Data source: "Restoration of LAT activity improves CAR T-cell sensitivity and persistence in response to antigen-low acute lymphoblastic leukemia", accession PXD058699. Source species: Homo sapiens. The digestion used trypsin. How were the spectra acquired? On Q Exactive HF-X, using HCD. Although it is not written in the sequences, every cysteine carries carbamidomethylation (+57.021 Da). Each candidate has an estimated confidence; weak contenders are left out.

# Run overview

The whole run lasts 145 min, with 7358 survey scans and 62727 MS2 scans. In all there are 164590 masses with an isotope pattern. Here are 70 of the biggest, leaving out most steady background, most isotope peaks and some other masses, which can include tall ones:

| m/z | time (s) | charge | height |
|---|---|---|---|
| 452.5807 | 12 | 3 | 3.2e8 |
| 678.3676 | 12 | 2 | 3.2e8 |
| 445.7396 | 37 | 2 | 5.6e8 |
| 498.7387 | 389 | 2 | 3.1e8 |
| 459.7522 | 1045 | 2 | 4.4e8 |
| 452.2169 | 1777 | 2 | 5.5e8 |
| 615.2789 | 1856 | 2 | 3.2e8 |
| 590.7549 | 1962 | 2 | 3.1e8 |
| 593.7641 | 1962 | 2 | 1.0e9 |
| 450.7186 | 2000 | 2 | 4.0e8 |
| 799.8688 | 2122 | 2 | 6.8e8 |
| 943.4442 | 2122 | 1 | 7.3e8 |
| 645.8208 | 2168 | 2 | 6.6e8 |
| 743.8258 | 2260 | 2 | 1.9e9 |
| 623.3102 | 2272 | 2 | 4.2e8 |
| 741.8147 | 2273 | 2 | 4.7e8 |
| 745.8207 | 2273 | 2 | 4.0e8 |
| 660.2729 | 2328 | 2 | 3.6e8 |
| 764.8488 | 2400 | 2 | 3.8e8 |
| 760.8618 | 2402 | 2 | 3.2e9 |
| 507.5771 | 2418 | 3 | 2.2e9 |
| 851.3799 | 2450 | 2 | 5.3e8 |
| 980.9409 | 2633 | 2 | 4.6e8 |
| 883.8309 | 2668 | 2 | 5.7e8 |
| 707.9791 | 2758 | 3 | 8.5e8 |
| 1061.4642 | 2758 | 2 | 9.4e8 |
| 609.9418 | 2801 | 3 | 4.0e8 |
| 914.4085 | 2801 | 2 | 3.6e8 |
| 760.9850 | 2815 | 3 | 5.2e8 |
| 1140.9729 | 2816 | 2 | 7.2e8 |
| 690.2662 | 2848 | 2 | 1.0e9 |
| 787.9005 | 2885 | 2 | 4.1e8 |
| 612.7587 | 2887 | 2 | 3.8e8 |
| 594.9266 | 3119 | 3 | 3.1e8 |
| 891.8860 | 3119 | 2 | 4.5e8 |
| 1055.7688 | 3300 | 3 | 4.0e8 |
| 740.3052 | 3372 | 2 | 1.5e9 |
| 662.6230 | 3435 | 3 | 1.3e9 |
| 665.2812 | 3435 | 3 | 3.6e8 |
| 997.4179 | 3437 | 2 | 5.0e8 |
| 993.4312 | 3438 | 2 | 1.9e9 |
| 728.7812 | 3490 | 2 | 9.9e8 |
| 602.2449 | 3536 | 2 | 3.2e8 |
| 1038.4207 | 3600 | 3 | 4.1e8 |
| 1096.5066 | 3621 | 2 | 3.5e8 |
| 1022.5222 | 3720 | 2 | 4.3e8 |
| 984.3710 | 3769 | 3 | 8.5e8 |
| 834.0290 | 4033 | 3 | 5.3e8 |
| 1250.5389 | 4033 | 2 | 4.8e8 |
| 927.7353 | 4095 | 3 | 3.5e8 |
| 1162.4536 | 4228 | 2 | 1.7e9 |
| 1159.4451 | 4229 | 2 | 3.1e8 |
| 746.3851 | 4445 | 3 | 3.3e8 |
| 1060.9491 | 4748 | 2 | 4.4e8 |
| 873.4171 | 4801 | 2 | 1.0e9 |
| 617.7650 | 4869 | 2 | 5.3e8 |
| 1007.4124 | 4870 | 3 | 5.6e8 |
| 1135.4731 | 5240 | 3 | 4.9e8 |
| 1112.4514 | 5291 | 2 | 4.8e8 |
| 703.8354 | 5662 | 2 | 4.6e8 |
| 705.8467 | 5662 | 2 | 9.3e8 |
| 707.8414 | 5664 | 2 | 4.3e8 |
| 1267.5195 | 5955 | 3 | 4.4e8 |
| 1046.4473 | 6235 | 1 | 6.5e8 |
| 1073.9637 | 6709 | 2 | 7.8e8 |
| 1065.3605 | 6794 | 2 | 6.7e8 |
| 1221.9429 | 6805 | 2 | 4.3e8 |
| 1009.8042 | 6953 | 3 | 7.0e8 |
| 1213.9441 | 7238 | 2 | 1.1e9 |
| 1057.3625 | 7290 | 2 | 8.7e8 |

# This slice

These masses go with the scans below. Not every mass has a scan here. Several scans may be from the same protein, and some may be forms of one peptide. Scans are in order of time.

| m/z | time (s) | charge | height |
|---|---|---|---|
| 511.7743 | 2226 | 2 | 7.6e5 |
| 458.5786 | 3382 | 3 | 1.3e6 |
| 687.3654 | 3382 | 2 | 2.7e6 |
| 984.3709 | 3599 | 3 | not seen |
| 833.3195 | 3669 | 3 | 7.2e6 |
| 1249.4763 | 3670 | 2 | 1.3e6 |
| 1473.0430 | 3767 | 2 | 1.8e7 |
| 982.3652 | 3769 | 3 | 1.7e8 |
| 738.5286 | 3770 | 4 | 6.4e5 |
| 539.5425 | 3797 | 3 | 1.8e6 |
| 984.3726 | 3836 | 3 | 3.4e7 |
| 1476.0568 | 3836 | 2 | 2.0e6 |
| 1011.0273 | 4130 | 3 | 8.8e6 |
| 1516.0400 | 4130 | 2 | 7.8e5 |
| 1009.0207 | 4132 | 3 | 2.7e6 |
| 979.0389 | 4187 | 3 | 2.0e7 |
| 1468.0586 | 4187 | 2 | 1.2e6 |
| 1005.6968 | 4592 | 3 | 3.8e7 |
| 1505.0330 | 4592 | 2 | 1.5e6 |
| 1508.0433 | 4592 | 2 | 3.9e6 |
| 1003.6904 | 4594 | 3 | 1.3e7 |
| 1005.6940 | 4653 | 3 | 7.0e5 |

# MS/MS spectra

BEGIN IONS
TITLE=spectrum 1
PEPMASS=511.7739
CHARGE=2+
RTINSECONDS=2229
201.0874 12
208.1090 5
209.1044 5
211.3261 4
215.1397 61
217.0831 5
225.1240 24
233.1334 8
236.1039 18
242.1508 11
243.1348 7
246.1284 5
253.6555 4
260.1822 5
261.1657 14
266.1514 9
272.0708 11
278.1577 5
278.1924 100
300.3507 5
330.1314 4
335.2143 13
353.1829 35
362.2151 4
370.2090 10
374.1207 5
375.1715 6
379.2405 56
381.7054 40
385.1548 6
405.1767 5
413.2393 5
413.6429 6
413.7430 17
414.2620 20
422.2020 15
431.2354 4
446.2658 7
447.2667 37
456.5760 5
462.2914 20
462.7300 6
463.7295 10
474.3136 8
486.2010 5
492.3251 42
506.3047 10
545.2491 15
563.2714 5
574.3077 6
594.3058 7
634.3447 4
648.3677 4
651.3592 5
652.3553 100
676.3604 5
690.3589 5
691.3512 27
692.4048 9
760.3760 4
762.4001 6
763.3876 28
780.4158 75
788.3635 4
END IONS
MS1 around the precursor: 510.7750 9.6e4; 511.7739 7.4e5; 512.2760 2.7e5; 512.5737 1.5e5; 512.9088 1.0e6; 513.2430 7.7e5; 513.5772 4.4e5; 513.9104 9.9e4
Peak identities: 215.1397 -> a2; 225.1240 -> b2-H2O; 242.1508 -> LQ internal; 243.1348 -> b2; 260.1822 -> y2-H2O; 261.1657 -> y2-NH3; 278.1924 -> y2; 353.1829 -> b3-H2O; 362.2151 -> y3-NH3; 375.1715 -> CLT internal; 379.2405 -> y3; 381.7054 -> y6-H2O²⁺; 474.3136 -> y4-H2O; 492.3251 -> y4; 634.3447 -> y5-H2O; 652.3553 -> y5; 762.4001 -> y6-H2O; 763.3876 -> y6-NH3; 780.4158 -> y6
Call: ELQCLTPR(+6)
Probability correct: 99%
Also possible: none in contention

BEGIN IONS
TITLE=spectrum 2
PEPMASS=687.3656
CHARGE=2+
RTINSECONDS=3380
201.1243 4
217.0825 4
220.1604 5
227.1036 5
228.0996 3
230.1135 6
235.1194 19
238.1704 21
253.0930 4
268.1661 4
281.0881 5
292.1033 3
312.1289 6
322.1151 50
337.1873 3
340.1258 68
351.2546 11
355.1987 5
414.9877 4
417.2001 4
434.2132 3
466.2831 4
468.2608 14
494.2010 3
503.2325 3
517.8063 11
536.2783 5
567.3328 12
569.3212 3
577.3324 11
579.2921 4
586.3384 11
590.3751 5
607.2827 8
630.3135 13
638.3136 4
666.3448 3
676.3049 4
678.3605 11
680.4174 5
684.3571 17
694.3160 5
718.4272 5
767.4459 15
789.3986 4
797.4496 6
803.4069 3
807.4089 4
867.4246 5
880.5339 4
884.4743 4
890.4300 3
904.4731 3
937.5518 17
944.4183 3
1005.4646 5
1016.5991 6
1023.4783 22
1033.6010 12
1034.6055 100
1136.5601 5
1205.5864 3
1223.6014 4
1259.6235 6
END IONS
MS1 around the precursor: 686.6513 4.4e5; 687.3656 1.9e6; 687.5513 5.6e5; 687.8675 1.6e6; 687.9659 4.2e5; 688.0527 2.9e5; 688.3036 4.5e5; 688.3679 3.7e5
Peak identities: 201.1243 -> IS internal; 217.0825 -> TD internal; 220.1604 -> y2-H2O; 235.1194 -> HP internal; 238.1704 -> y2; 253.0930 -> DH internal; 268.1661 -> PGI internal; 312.1289 -> a3; 322.1151 -> b3-H2O; 340.1258 -> b3; 351.2546 -> y3; 355.1987 -> PGIS internal; 417.2001 -> SITD internal; 466.2831 -> y4; 494.2010 -> b5; 503.2325 -> b10-H2O²⁺; 517.8063 -> y10²⁺; 567.3328 -> y5; 577.3324 -> y11-H2O²⁺; 579.2921 -> a6; 586.3384 -> y11²⁺; 607.2827 -> b6; 676.3049 -> b7-H2O; 678.3605 -> parent-H2O²⁺; 680.4174 -> y6; 694.3160 -> b7; 767.4459 -> y7; 789.3986 -> b8-H2O; 807.4089 -> b8; 880.5339 -> y8; 890.4300 -> b9-H2O; 937.5518 -> y9; 1005.4646 -> b10-H2O; 1016.5991 -> y10-H2O; 1023.4783 -> b10; 1034.6055 -> y10; 1136.5601 -> b11; 1205.5864 -> b12-H2O; 1223.6014 -> b12
Call: SDHPGISITDLSK(+4)
Probability correct: 99%
Also possible: none in contention

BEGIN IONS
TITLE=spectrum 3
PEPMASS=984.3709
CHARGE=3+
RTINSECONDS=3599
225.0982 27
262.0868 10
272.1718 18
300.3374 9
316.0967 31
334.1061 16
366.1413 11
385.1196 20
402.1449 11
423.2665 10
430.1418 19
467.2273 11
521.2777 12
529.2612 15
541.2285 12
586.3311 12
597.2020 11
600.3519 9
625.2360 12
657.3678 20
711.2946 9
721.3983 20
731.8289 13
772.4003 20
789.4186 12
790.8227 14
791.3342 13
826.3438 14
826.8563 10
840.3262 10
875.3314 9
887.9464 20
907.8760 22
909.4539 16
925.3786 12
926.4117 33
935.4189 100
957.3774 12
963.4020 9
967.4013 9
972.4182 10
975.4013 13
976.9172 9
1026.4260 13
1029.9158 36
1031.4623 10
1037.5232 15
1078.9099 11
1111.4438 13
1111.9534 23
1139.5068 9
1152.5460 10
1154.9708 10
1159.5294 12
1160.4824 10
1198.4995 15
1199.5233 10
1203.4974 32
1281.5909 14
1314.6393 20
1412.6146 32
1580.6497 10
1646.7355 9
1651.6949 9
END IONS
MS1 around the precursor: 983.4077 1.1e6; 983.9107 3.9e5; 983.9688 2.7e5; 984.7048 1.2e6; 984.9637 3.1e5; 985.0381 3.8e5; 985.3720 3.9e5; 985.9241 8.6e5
Peak identities: 316.0967 -> b3-H2O; 334.1061 -> b3; 423.2665 -> y3; 430.1418 -> b4-H2O; 586.3311 -> y4; 657.3678 -> y5; 772.4003 -> y6; 790.8227 -> y13-H3PO4²⁺; 826.3438 -> y14-H3PO4²⁺; 875.3314 -> y14²⁺; 907.8760 -> y15-H3PO4²⁺; 909.4539 -> y7; 972.4182 -> y16-H3PO4²⁺; 1029.9158 -> y17-H3PO4²⁺; 1037.5232 -> y8; 1078.9099 -> y17²⁺; 1111.4438 -> y18-H3PO4²⁺; 1111.9534 -> y18-H3PO4²⁺ 13C; 1152.5460 -> y9; 1154.9708 -> y19-H3PO4²⁺; 1203.4974 -> y20-H3PO4²⁺; 1281.5909 -> y10; 1580.6497 -> y13-H3PO4; 1651.6949 -> y14-H3PO4
Call: EGM(ox)NPSYDEYADS(ph)DEDQHDAYLER(+6)
Probability correct: 99%
Also possible: none in contention

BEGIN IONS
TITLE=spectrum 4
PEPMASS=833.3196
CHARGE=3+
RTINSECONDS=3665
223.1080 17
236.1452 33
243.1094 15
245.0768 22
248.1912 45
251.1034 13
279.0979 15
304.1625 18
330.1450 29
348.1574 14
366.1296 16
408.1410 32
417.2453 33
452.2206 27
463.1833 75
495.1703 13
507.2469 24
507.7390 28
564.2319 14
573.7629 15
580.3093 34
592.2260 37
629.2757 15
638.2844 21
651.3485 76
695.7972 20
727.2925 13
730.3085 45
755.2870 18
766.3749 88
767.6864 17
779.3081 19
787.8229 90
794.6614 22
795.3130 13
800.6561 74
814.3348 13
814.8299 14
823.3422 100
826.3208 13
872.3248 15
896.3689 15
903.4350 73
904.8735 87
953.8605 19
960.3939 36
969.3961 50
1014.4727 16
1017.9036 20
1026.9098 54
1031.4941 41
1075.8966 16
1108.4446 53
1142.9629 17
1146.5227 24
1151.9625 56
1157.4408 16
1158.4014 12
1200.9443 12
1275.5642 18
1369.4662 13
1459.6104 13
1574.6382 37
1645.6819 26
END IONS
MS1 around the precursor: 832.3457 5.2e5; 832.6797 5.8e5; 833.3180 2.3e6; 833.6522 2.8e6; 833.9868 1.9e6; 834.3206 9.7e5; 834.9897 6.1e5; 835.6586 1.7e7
Peak identities: 223.1080 -> SY-CO internal; 245.0768 -> DE internal; 251.1034 -> SY internal; 279.0979 -> YD internal; 304.1625 -> y2; 330.1450 -> b3-H2O; 348.1574 -> b3; 366.1296 -> SYD internal; 408.1410 -> YDE internal; 417.2453 -> y3; 452.2206 -> y7²⁺; 463.1833 -> b4; 495.1703 -> SYDE internal; 507.2469 -> y8-H2O²⁺; 507.7390 -> y8-NH3²⁺; 564.2319 -> a5; 573.7629 -> y9²⁺; 580.3093 -> y4; 592.2260 -> b5; 629.2757 -> y10-H2O²⁺; 638.2844 -> y10²⁺; 651.3485 -> y5; 695.7972 -> y11²⁺; 727.2925 -> a6; 730.3085 -> y12-H3PO4²⁺; 755.2870 -> b6; 766.3749 -> y6; 787.8229 -> y13-H3PO4²⁺; 800.6561 -> parent-H3PO4³⁺; 823.3422 -> y14-H3PO4²⁺; 826.3208 -> b7; 872.3248 -> y14²⁺; 903.4350 -> y7; 904.8735 -> y15-H3PO4²⁺; 953.8605 -> y15²⁺; 969.3961 -> y16-H3PO4²⁺; 1014.4727 -> y8-NH3; 1026.9098 -> y17-H3PO4²⁺; 1031.4941 -> y8; 1075.8966 -> y17²⁺; 1108.4446 -> y18-H3PO4²⁺; 1146.5227 -> y9; 1151.9625 -> y19-H3PO4²⁺; 1200.9443 -> y19²⁺; 1275.5642 -> y10; 1369.4662 -> b12-H3PO4; 1459.6104 -> y12-H3PO4; 1574.6382 -> y13-H3PO4; 1645.6819 -> y14-H3PO4
Call: PSYDEYADS(ph)DEDQHDAYLER
Probability correct: 99%
Also possible: none in contention

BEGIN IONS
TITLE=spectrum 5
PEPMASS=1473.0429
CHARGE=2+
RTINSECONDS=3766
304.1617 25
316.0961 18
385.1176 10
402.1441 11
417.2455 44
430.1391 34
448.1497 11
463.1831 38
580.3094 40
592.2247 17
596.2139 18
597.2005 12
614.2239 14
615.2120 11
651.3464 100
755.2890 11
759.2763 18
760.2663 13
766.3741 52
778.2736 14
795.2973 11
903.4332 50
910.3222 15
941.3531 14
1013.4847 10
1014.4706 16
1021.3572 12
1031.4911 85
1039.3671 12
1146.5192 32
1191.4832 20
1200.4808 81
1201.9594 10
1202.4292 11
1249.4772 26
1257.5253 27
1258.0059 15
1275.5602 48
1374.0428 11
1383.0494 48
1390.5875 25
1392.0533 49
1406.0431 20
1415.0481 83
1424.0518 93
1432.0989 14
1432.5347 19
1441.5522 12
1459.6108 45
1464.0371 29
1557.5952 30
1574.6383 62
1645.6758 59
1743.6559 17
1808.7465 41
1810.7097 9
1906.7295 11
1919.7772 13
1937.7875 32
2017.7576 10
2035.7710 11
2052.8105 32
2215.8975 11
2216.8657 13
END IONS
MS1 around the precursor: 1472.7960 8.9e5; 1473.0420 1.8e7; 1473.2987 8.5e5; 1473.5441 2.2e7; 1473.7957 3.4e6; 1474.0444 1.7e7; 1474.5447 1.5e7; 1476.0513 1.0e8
Against scan 3, this peptide measures about 6.02 Da lighter. Moved by the same mass: scan 3's y3 to 417.2455, y4 to 580.3094, y5 to 651.3464, y6 to 766.3741, y7 to 903.4332.
Peak identities: 304.1617 -> y2; 316.0961 -> b3-H2O; 417.2455 -> y3; 430.1391 -> b4-H2O; 448.1497 -> b4; 463.1831 -> PSYD internal; 580.3094 -> y4; 592.2247 -> PSYDE internal; 614.2239 -> b6-H2O; 615.2120 -> b6-NH3; 651.3464 -> y5; 755.2890 -> PSYDEY internal; 766.3741 -> y6; 778.2736 -> b7-NH3; 795.2973 -> b7; 903.4332 -> y7; 910.3222 -> b8; 1013.4847 -> y8-H2O; 1014.4706 -> y8-NH3; 1021.3572 -> b9-H2O; 1031.4911 -> y8; 1039.3671 -> b9; 1146.5192 -> y9; 1200.4808 -> y20-H3PO4²⁺; 1202.4292 -> b10; 1249.4772 -> y20²⁺; 1275.5602 -> y10; 1390.5875 -> y11; 1424.0518 -> parent-H3PO4²⁺; 1459.6108 -> y12-H3PO4; 1464.0371 -> parent-H2O²⁺; 1557.5952 -> y12; 1574.6383 -> y13-H3PO4; 1645.6758 -> y14-H3PO4; 1743.6559 -> y14; 1808.7465 -> y15-H3PO4; 1906.7295 -> y15; 1937.7875 -> y16-H3PO4; 2017.7576 -> y16-H2O; 2035.7710 -> y16; 2052.8105 -> y17-H3PO4
Call: EGM(ox)NPSYDEYADS(ph)DEDQHDAYLER
Probability correct: 99%
Also possible: none in contention

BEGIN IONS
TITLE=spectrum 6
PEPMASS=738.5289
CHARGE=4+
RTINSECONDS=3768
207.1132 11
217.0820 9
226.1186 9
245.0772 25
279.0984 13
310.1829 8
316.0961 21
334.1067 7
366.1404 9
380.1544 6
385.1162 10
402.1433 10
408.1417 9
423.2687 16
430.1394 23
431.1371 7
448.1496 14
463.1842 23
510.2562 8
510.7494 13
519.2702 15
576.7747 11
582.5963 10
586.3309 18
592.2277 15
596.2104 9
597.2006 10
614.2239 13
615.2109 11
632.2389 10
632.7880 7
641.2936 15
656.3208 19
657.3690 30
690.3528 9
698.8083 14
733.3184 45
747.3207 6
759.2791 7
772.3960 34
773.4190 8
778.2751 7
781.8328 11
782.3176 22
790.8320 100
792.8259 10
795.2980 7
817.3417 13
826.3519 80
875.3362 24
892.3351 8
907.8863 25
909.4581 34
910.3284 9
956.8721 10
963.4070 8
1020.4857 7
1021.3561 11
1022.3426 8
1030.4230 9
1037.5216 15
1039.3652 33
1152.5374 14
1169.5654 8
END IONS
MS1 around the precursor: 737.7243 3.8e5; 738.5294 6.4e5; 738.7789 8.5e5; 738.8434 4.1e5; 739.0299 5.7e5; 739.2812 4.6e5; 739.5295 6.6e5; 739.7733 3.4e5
The same neutral mass as scan 3, in a different charge state, but 3 min later. Shared peaks include scan 3's y3, y4, y5, y6, y7, y8, y9 and y14²⁺.
Peak identities: 217.0820 -> DE-CO internal; 245.0772 -> DE internal; 279.0984 -> YD internal; 310.1829 -> y2; 316.0961 -> b3-H2O; 334.1067 -> b3; 408.1417 -> YDE internal; 423.2687 -> y3; 430.1394 -> b4-H2O; 448.1496 -> b4; 463.1842 -> PSYD internal; 510.2562 -> y8-H2O²⁺; 510.7494 -> y8-NH3²⁺; 576.7747 -> y9²⁺; 586.3309 -> y4; 592.2277 -> PSYDE internal; 614.2239 -> b6-H2O; 615.2109 -> b6-NH3; 632.2389 -> b6; 632.7880 -> y10-NH3²⁺; 641.2936 -> y10²⁺; 657.3690 -> y5; 698.8083 -> y11²⁺; 733.3184 -> y12-H3PO4²⁺; 772.3960 -> y6; 778.2751 -> b7-NH3; 782.3176 -> y12²⁺; 790.8320 -> y13-H3PO4²⁺; 795.2980 -> b7; 826.3519 -> y14-H3PO4²⁺; 875.3362 -> y14²⁺; 907.8863 -> y15-H3PO4²⁺; 909.4581 -> y7; 910.3284 -> b8; 956.8721 -> y15²⁺; 1020.4857 -> y8-NH3; 1021.3561 -> b9-H2O; 1022.3426 -> b9-NH3; 1037.5216 -> y8; 1039.3652 -> b9; 1152.5374 -> y9
Call: EGM(ox)NPSYDEYADS(ph)DEDQHDAYLER(+6)
Probability correct: 99%
Also possible: none in contention

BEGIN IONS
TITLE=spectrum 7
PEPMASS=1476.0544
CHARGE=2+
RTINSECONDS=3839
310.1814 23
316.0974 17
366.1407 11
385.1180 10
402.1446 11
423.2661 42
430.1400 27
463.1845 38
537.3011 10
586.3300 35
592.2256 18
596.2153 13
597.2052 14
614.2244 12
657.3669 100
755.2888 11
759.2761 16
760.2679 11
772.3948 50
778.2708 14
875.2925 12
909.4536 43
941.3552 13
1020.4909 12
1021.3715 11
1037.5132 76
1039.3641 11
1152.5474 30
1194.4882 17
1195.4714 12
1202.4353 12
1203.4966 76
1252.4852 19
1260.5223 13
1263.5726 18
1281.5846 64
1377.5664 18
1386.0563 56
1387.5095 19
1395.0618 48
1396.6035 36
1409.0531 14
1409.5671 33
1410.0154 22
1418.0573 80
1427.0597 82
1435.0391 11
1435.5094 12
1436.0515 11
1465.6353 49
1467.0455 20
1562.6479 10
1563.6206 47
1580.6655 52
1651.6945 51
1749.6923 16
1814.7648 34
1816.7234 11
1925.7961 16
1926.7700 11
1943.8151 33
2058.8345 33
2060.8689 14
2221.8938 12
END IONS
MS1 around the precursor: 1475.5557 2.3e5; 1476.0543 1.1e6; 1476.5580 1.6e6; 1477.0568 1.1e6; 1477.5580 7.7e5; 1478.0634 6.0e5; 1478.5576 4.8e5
The same neutral mass as scan 3, in a different charge state, but 4 min later. The peaks in common include that scan's y3, y4, y5, y6, y7, y8, y9 and y10.
Peak identities: 310.1814 -> y2; 316.0974 -> b3-H2O; 423.2661 -> y3; 430.1400 -> b4-H2O; 463.1845 -> PSYD internal; 586.3300 -> y4; 592.2256 -> PSYDE internal; 614.2244 -> b6-H2O; 657.3669 -> y5; 755.2888 -> PSYDEY internal; 772.3948 -> y6; 778.2708 -> b7-NH3; 909.4536 -> y7; 1020.4909 -> y8-NH3; 1037.5132 -> y8; 1039.3641 -> b9; 1152.5474 -> y9; 1202.4353 -> b10; 1203.4966 -> y20-H3PO4²⁺; 1252.4852 -> y20²⁺; 1260.5223 -> y21-H3PO4²⁺; 1263.5726 -> y10-H2O; 1281.5846 -> y10; 1396.6035 -> y11; 1427.0597 -> parent-H3PO4²⁺; 1465.6353 -> y12-H3PO4; 1467.0455 -> parent-H2O²⁺; 1563.6206 -> y12; 1580.6655 -> y13-H3PO4; 1651.6945 -> y14-H3PO4; 1749.6923 -> y14; 1814.7648 -> y15-H3PO4; 1943.8151 -> y16-H3PO4; 2058.8345 -> y17-H3PO4; 2221.8938 -> y18-H3PO4
Call: EGM(ox)NPSYDEYADS(ph)DEDQHDAYLER(+6)
Probability correct: 99%
Also possible: none in contention

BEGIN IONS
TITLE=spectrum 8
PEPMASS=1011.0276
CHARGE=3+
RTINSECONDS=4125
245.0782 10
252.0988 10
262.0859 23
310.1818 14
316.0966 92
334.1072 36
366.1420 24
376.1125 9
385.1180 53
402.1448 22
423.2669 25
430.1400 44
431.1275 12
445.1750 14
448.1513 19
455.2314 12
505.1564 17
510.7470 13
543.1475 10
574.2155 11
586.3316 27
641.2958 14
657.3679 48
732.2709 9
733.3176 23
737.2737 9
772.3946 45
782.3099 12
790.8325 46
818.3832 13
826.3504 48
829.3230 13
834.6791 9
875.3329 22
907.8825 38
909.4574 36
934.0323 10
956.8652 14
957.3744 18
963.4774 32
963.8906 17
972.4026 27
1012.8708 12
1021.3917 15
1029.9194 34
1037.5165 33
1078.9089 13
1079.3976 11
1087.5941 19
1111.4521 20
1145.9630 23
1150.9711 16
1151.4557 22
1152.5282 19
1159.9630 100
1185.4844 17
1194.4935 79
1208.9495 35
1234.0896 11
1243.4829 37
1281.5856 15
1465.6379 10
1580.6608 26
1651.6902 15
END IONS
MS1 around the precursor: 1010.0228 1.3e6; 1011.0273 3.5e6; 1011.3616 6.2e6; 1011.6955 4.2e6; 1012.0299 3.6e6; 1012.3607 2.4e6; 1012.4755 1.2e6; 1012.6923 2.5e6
Relative to scan 7, this peptide measures about 79.97 Da heavier. The peaks in common include scan 7's y2, y3, y4, y5, y6, y7, y8 and y10.
Peak identities: 245.0782 -> DE internal; 262.0859 -> M(ox)N internal; 310.1818 -> y2; 316.0966 -> b3-H2O; 334.1072 -> b3; 423.2669 -> y3; 430.1400 -> b4-H2O; 431.1275 -> b4-NH3; 448.1513 -> b4; 455.2314 -> y7²⁺; 510.7470 -> y8-NH3²⁺; 543.1475 -> PS(ph)YD internal; 586.3316 -> y4; 641.2958 -> y10²⁺; 657.3679 -> y5; 733.3176 -> y12-H3PO4²⁺; 772.3946 -> y6; 782.3099 -> y12²⁺; 790.8325 -> y13-H3PO4²⁺; 826.3504 -> y14-H3PO4²⁺; 875.3329 -> y14²⁺; 907.8825 -> y15-H3PO4²⁺; 909.4574 -> y7; 956.8652 -> y15²⁺; 957.3744 -> y15²⁺ 13C; 972.4026 -> y16-H3PO4²⁺; 1012.8708 -> y16-NH3²⁺; 1021.3917 -> y16²⁺; 1029.9194 -> y17-H3PO4²⁺; 1037.5165 -> y8; 1078.9089 -> y17²⁺; 1111.4521 -> y18-H3PO4²⁺; 1243.4829 -> y20-H3PO4²⁺; 1281.5856 -> y10; 1465.6379 -> y12-H3PO4; 1580.6608 -> y13-H3PO4; 1651.6902 -> y14-H3PO4
Call: EGM(ox)NPS(ph)YDEYADS(ph)DEDQHDAYLER(+6)
Probability correct: 98%
Also possible: none in contention

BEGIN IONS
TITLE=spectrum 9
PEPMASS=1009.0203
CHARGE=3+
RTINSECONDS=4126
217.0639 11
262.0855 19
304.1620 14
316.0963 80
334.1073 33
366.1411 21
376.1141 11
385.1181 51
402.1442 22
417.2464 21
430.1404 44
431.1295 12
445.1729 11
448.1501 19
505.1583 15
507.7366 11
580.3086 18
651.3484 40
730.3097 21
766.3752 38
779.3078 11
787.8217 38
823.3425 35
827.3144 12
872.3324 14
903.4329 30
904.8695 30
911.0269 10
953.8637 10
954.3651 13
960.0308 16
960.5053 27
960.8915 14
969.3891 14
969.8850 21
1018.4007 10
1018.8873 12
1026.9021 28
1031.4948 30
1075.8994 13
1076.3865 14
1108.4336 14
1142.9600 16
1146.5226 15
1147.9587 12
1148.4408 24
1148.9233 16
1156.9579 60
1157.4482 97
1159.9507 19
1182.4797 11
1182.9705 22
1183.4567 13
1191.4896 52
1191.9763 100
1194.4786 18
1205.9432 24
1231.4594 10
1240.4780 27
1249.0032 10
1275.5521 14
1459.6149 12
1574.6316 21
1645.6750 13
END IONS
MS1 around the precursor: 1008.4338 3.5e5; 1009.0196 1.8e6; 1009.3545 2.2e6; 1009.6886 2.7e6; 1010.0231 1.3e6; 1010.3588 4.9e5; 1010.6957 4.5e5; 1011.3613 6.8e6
Against scan 5, the neutral mass is about 79.97 Da heavier. Recurring here: scan 5's y3, y4, y5, y6, y7, y8, y9 and y10.
Peak identities: 262.0855 -> M(ox)N internal; 304.1620 -> y2; 316.0963 -> b3-H2O; 334.1073 -> b3; 417.2464 -> y3; 430.1404 -> b4-H2O; 431.1295 -> b4-NH3; 448.1501 -> b4; 507.7366 -> y8-NH3²⁺; 580.3086 -> y4; 651.3484 -> y5; 730.3097 -> y12-H3PO4²⁺; 766.3752 -> y6; 779.3078 -> y12²⁺; 787.8217 -> y13-H3PO4²⁺; 823.3425 -> y14-H3PO4²⁺; 872.3324 -> y14²⁺; 903.4329 -> y7; 904.8695 -> y15-H3PO4²⁺; 953.8637 -> y15²⁺; 954.3651 -> y15²⁺ 13C; 969.3891 -> y16-H3PO4²⁺; 969.8850 -> y16-H3PO4²⁺ 13C; 1026.9021 -> y17-H3PO4²⁺; 1031.4948 -> y8; 1075.8994 -> y17²⁺; 1108.4336 -> y18-H3PO4²⁺; 1146.5226 -> y9; 1148.9233 -> y18-NH3²⁺; 1240.4780 -> y20-H3PO4²⁺; 1275.5521 -> y10; 1459.6149 -> y12-H3PO4; 1574.6316 -> y13-H3PO4; 1645.6750 -> y14-H3PO4
Call: EGM(ox)NPS(ph)YDEYADS(ph)DEDQHDAYLER
Probability correct: 95%
Also possible: EGM(ox)NPSY(ph)DEYADS(ph)DEDQHDAYLER, probability 5%

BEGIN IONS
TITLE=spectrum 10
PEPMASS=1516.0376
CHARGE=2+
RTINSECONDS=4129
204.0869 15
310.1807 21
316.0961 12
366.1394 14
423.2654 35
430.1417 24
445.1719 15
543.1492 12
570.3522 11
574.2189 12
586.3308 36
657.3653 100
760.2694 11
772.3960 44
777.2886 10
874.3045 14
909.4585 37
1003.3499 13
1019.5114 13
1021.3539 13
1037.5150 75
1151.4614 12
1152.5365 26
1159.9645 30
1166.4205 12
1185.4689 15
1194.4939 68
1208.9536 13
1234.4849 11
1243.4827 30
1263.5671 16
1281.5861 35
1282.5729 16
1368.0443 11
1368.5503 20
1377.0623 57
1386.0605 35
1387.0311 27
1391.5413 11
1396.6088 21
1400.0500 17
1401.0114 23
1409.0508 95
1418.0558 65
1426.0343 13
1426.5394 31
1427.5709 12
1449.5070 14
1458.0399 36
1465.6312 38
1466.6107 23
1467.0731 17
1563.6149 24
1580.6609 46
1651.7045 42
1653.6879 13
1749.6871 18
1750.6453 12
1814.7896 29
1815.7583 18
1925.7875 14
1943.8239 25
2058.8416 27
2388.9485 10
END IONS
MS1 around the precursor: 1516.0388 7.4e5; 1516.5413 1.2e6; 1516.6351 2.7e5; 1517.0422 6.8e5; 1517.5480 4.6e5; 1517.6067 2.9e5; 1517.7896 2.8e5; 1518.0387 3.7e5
Same neutral mass as scan 8, in a different charge state and at about the same time. The peaks in common include that scan's y2, y3, y4, y5, y6, y7, y8 and y10.
Peak identities: 310.1807 -> y2; 316.0961 -> b3-H2O; 423.2654 -> y3; 430.1417 -> b4-H2O; 543.1492 -> PS(ph)YD internal; 586.3308 -> y4; 657.3653 -> y5; 772.3960 -> y6; 777.2886 -> b7-H3PO4; 909.4585 -> y7; 1019.5114 -> y8-H2O; 1021.3539 -> b9-H3PO4; 1037.5150 -> y8; 1152.5365 -> y9; 1243.4827 -> y20-H3PO4²⁺; 1263.5671 -> y10-H2O; 1281.5861 -> y10; 1396.6088 -> y11; 1465.6312 -> y12-H3PO4; 1467.0731 -> parent-H3PO4²⁺; 1563.6149 -> y12; 1580.6609 -> y13-H3PO4; 1651.7045 -> y14-H3PO4; 1749.6871 -> y14; 1814.7896 -> y15-H3PO4; 1943.8239 -> y16-H3PO4; 2058.8416 -> y17-H3PO4
Call: EGM(ox)NPS(ph)YDEYADS(ph)DEDQHDAYLER(+6)
Probability correct: 99%
Also possible: none in contention

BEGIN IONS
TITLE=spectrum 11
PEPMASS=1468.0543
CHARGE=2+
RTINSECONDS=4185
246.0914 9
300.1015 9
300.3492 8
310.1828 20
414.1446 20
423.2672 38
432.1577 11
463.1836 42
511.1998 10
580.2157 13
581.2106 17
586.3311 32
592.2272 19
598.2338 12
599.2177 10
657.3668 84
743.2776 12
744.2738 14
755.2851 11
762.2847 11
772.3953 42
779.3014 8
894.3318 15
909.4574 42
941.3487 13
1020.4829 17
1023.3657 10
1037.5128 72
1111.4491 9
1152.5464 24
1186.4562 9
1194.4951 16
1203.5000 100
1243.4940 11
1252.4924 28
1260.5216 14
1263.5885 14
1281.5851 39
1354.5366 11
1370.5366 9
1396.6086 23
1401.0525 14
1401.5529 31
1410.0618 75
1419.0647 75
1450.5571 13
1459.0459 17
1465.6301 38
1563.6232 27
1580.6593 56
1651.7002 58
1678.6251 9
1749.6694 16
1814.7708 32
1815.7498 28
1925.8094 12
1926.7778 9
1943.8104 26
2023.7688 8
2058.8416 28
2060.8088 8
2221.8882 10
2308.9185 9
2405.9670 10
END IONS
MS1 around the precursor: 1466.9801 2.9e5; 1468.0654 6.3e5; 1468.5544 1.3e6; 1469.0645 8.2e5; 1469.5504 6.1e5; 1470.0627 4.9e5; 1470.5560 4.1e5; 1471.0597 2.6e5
Relative to scan 6, the neutral mass is about 15.99 Da lighter. Shared peaks include scan 6's y2, y3, y4, y5, y6, y7, y8 and y9. Moved by the same mass: that scan's b4 to 432.1577, b7 to 779.3014, b8 to 894.3318, b9 to 1023.3657.
Peak identities: 246.0914 -> MN internal; 300.1015 -> b3-H2O; 310.1828 -> y2; 414.1446 -> b4-H2O; 423.2672 -> y3; 432.1577 -> b4; 463.1836 -> PSYD internal; 511.1998 -> b5-H2O; 586.3311 -> y4; 592.2272 -> PSYDE internal; 598.2338 -> b6-H2O; 599.2177 -> b6-NH3; 657.3668 -> y5; 762.2847 -> b7-NH3; 772.3953 -> y6; 779.3014 -> b7; 894.3318 -> b8; 909.4574 -> y7; 1020.4829 -> y8-NH3; 1023.3657 -> b9; 1037.5128 -> y8; 1111.4491 -> y18-H3PO4²⁺; 1152.5464 -> y9; 1186.4562 -> b10; 1203.5000 -> y20-H3PO4²⁺; 1243.4940 -> y20-H2O²⁺; 1252.4924 -> y20²⁺; 1260.5216 -> y21-H3PO4²⁺; 1263.5885 -> y10-H2O; 1281.5851 -> y10; 1354.5366 -> y23-H3PO4²⁺; 1396.6086 -> y11; 1419.0647 -> parent-H3PO4²⁺; 1459.0459 -> parent-H2O²⁺; 1465.6301 -> y12-H3PO4; 1563.6232 -> y12; 1580.6593 -> y13-H3PO4; 1651.7002 -> y14-H3PO4; 1678.6251 -> y13; 1749.6694 -> y14; 1814.7708 -> y15-H3PO4; 1943.8104 -> y16-H3PO4; 2023.7688 -> y16-H2O; 2058.8416 -> y17-H3PO4; 2221.8882 -> y18-H3PO4; 2308.9185 -> y19-H3PO4; 2405.9670 -> y20-H3PO4
Call: EGMNPSYDEYADS(ph)DEDQHDAYLER(+6)
Probability correct: 99%
Also possible: none in contention

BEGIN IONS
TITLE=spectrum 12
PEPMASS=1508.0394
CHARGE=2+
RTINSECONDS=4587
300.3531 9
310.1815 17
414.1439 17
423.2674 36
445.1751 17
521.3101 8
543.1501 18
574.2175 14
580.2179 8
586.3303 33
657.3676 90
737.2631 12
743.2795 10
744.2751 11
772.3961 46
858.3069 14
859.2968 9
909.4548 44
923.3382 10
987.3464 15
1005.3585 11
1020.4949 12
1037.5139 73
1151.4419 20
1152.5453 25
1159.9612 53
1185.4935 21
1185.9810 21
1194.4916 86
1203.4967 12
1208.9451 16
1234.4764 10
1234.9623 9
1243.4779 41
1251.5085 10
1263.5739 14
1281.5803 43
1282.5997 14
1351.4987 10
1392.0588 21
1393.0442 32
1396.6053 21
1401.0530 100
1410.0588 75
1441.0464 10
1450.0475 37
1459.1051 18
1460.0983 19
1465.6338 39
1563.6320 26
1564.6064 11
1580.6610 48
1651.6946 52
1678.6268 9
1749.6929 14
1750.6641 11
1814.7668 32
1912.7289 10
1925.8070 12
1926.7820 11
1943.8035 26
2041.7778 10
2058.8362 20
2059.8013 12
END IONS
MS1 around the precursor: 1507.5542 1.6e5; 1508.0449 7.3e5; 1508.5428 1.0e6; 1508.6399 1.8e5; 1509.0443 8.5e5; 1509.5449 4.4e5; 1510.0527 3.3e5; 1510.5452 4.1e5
Relative to scan 11, this peptide measures about 79.97 Da heavier. Shared peaks include that scan's y6, y7, y8, y9, y10, y11, y13 and y14.
Peak identities: 310.1815 -> y2; 414.1439 -> b4-H2O; 423.2674 -> y3; 543.1501 -> PS(ph)YD internal; 586.3303 -> y4; 657.3676 -> y5; 772.3961 -> y6; 909.4548 -> y7; 1005.3585 -> b9-H3PO4; 1020.4949 -> y8-NH3; 1037.5139 -> y8; 1151.4419 -> y18-H2O²⁺; 1152.5453 -> y9; 1243.4779 -> y20-H3PO4²⁺; 1263.5739 -> y10-H2O; 1281.5803 -> y10; 1396.6053 -> y11; 1465.6338 -> y12-H3PO4; 1580.6610 -> y13-H3PO4; 1651.6946 -> y14-H3PO4; 1678.6268 -> y13; 1749.6929 -> y14; 1814.7668 -> y15-H3PO4; 1912.7289 -> y15; 1943.8035 -> y16-H3PO4; 2041.7778 -> y16; 2058.8362 -> y17-H3PO4
Call: EGMNPS(ph)YDEYADS(ph)DEDQHDAYLER(+6)
Probability correct: 98%
Also possible: none in contention

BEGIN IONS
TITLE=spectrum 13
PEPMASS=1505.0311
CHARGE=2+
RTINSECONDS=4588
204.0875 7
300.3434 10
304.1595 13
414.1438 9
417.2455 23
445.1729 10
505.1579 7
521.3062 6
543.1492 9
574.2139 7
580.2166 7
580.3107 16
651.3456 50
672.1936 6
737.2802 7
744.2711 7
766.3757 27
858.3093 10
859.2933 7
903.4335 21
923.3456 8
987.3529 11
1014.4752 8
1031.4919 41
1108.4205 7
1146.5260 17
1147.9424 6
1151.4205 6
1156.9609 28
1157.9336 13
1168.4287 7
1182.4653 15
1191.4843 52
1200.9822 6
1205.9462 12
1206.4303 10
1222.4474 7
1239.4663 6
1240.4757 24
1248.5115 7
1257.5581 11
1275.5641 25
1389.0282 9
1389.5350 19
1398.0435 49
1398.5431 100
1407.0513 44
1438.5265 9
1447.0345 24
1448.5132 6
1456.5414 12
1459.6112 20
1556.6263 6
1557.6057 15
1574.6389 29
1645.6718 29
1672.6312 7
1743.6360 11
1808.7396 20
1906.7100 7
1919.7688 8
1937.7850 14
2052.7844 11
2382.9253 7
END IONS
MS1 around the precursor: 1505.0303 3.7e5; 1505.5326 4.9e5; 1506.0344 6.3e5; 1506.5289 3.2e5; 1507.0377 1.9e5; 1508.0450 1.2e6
Against scan 12, this peptide measures about 6.02 Da lighter. Shifted by that mass: scan 12's y2 to 304.1595, y3 to 417.2455, y4 to 580.3107, y5 to 651.3456, y6 to 766.3757.
Peak identities: 304.1595 -> y2; 414.1438 -> b4-H2O; 417.2455 -> y3; 543.1492 -> PS(ph)YD internal; 580.3107 -> y4; 651.3456 -> y5; 672.1936 -> PS(ph)YDE internal; 766.3757 -> y6; 903.4335 -> y7; 1014.4752 -> y8-NH3; 1031.4919 -> y8; 1146.5260 -> y9; 1168.4287 -> b10-H3PO4; 1239.4663 -> b11-H3PO4; 1240.4757 -> y20-H3PO4²⁺; 1257.5581 -> y10-H2O; 1275.5641 -> y10; 1459.6112 -> y12-H3PO4; 1557.6057 -> y12; 1574.6389 -> y13-H3PO4; 1645.6718 -> y14-H3PO4; 1672.6312 -> y13; 1743.6360 -> y14; 1808.7396 -> y15-H3PO4; 1906.7100 -> y15; 1937.7850 -> y16-H3PO4; 2052.7844 -> y17-H3PO4
Call: EGMNPS(ph)YDEYADS(ph)DEDQHDAYLER
Probability correct: 98%
Also possible: none in contention

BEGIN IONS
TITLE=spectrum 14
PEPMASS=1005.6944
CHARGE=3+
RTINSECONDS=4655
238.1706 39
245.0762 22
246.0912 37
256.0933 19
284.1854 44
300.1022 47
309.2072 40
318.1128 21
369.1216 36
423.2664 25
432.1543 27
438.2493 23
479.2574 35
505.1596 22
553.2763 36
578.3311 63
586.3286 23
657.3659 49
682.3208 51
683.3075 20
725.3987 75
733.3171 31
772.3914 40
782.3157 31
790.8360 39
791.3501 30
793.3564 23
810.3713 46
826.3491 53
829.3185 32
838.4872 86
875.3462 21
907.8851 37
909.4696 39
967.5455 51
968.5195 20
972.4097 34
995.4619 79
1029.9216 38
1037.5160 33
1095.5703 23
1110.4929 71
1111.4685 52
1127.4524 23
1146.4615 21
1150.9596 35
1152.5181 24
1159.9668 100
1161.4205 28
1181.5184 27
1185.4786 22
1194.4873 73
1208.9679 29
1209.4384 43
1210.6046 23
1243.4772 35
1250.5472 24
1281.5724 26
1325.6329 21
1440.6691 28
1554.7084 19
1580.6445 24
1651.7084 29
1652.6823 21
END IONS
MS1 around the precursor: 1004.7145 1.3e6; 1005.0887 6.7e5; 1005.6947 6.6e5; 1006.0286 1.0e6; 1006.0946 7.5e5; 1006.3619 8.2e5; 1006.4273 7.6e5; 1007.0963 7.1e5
The same neutral mass as scan 12, at another charge. The peaks in common include that scan's y3, y4, y5, y6, y7, y8 and y10.
Peak identities: 300.1022 -> b3-H2O; 318.1128 -> b3; 423.2664 -> y3; 432.1543 -> b4; 586.3286 -> y4; 657.3659 -> y5; 733.3171 -> y12-H3PO4²⁺; 772.3914 -> y6; 782.3157 -> y12²⁺; 790.8360 -> y13-H3PO4²⁺; 826.3491 -> y14-H3PO4²⁺; 875.3462 -> y14²⁺; 907.8851 -> y15-H3PO4²⁺; 909.4696 -> y7; 972.4097 -> y16-H3PO4²⁺; 1029.9216 -> y17-H3PO4²⁺; 1037.5160 -> y8; 1111.4685 -> y18-H3PO4²⁺; 1152.5181 -> y9; 1243.4772 -> y20-H3PO4²⁺; 1281.5724 -> y10; 1580.6445 -> y13-H3PO4; 1651.7084 -> y14-H3PO4
Call: EGMNPS(ph)YDEYADS(ph)DEDQHDAYLER(+6)
Probability correct: 95%
Also possible: none in contention

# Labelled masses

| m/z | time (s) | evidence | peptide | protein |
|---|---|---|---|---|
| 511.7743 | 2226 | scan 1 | ELQCLTPR(+6) | SSRP1 |
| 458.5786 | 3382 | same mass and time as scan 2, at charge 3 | SDHPGISITDLSK(+4) | SSRP1 |
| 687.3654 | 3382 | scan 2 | SDHPGISITDLSK(+4) | SSRP1 |
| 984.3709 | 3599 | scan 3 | EGM(ox)NPSYDEYADS(ph)DEDQHDAYLER(+6) | SSRP1 |
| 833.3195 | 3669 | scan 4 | PSYDEYADS(ph)DEDQHDAYLER | SSRP1 |
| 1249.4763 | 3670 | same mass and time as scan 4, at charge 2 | PSYDEYADS(ph)DEDQHDAYLER | SSRP1 |
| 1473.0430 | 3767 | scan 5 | EGM(ox)NPSYDEYADS(ph)DEDQHDAYLER | SSRP1 |
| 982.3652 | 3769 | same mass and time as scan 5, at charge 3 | EGM(ox)NPSYDEYADS(ph)DEDQHDAYLER | SSRP1 |
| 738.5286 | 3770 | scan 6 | EGM(ox)NPSYDEYADS(ph)DEDQHDAYLER(+6) | SSRP1 |
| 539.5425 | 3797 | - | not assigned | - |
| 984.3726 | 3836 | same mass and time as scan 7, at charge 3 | EGM(ox)NPSYDEYADS(ph)DEDQHDAYLER(+6) | SSRP1 |
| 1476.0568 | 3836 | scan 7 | EGM(ox)NPSYDEYADS(ph)DEDQHDAYLER(+6) | SSRP1 |
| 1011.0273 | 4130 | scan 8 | EGM(ox)NPS(ph)YDEYADS(ph)DEDQHDAYLER(+6) | SSRP1 |
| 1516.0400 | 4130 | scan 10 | EGM(ox)NPS(ph)YDEYADS(ph)DEDQHDAYLER(+6) | SSRP1 |
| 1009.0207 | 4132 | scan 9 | EGM(ox)NPS(ph)YDEYADS(ph)DEDQHDAYLER (site uncertain) | SSRP1 |
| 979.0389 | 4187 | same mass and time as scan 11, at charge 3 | EGMNPSYDEYADS(ph)DEDQHDAYLER(+6) | SSRP1 |
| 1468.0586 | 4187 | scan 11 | EGMNPSYDEYADS(ph)DEDQHDAYLER(+6) | SSRP1 |
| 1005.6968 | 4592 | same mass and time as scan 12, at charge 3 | EGMNPS(ph)YDEYADS(ph)DEDQHDAYLER(+6) | SSRP1 |
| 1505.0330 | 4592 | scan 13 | EGMNPS(ph)YDEYADS(ph)DEDQHDAYLER | SSRP1 |
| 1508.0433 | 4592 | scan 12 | EGMNPS(ph)YDEYADS(ph)DEDQHDAYLER(+6) | SSRP1 |
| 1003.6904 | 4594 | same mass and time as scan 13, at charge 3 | EGMNPS(ph)YDEYADS(ph)DEDQHDAYLER | SSRP1 |
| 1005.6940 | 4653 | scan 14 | EGMNPS(ph)YDEYADS(ph)DEDQHDAYLER(+6) | SSRP1 |

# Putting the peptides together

- Scans 1, 2, 3, 4, 5, 6, 7, 8, 9, 10, 11, 12, 13 and 14: 4 peptides of FACT complex subunit SSRP1 (SSRP1, Q08945). These scans cover residues 204-211, 432-455 and 567-579 of its 709 residues.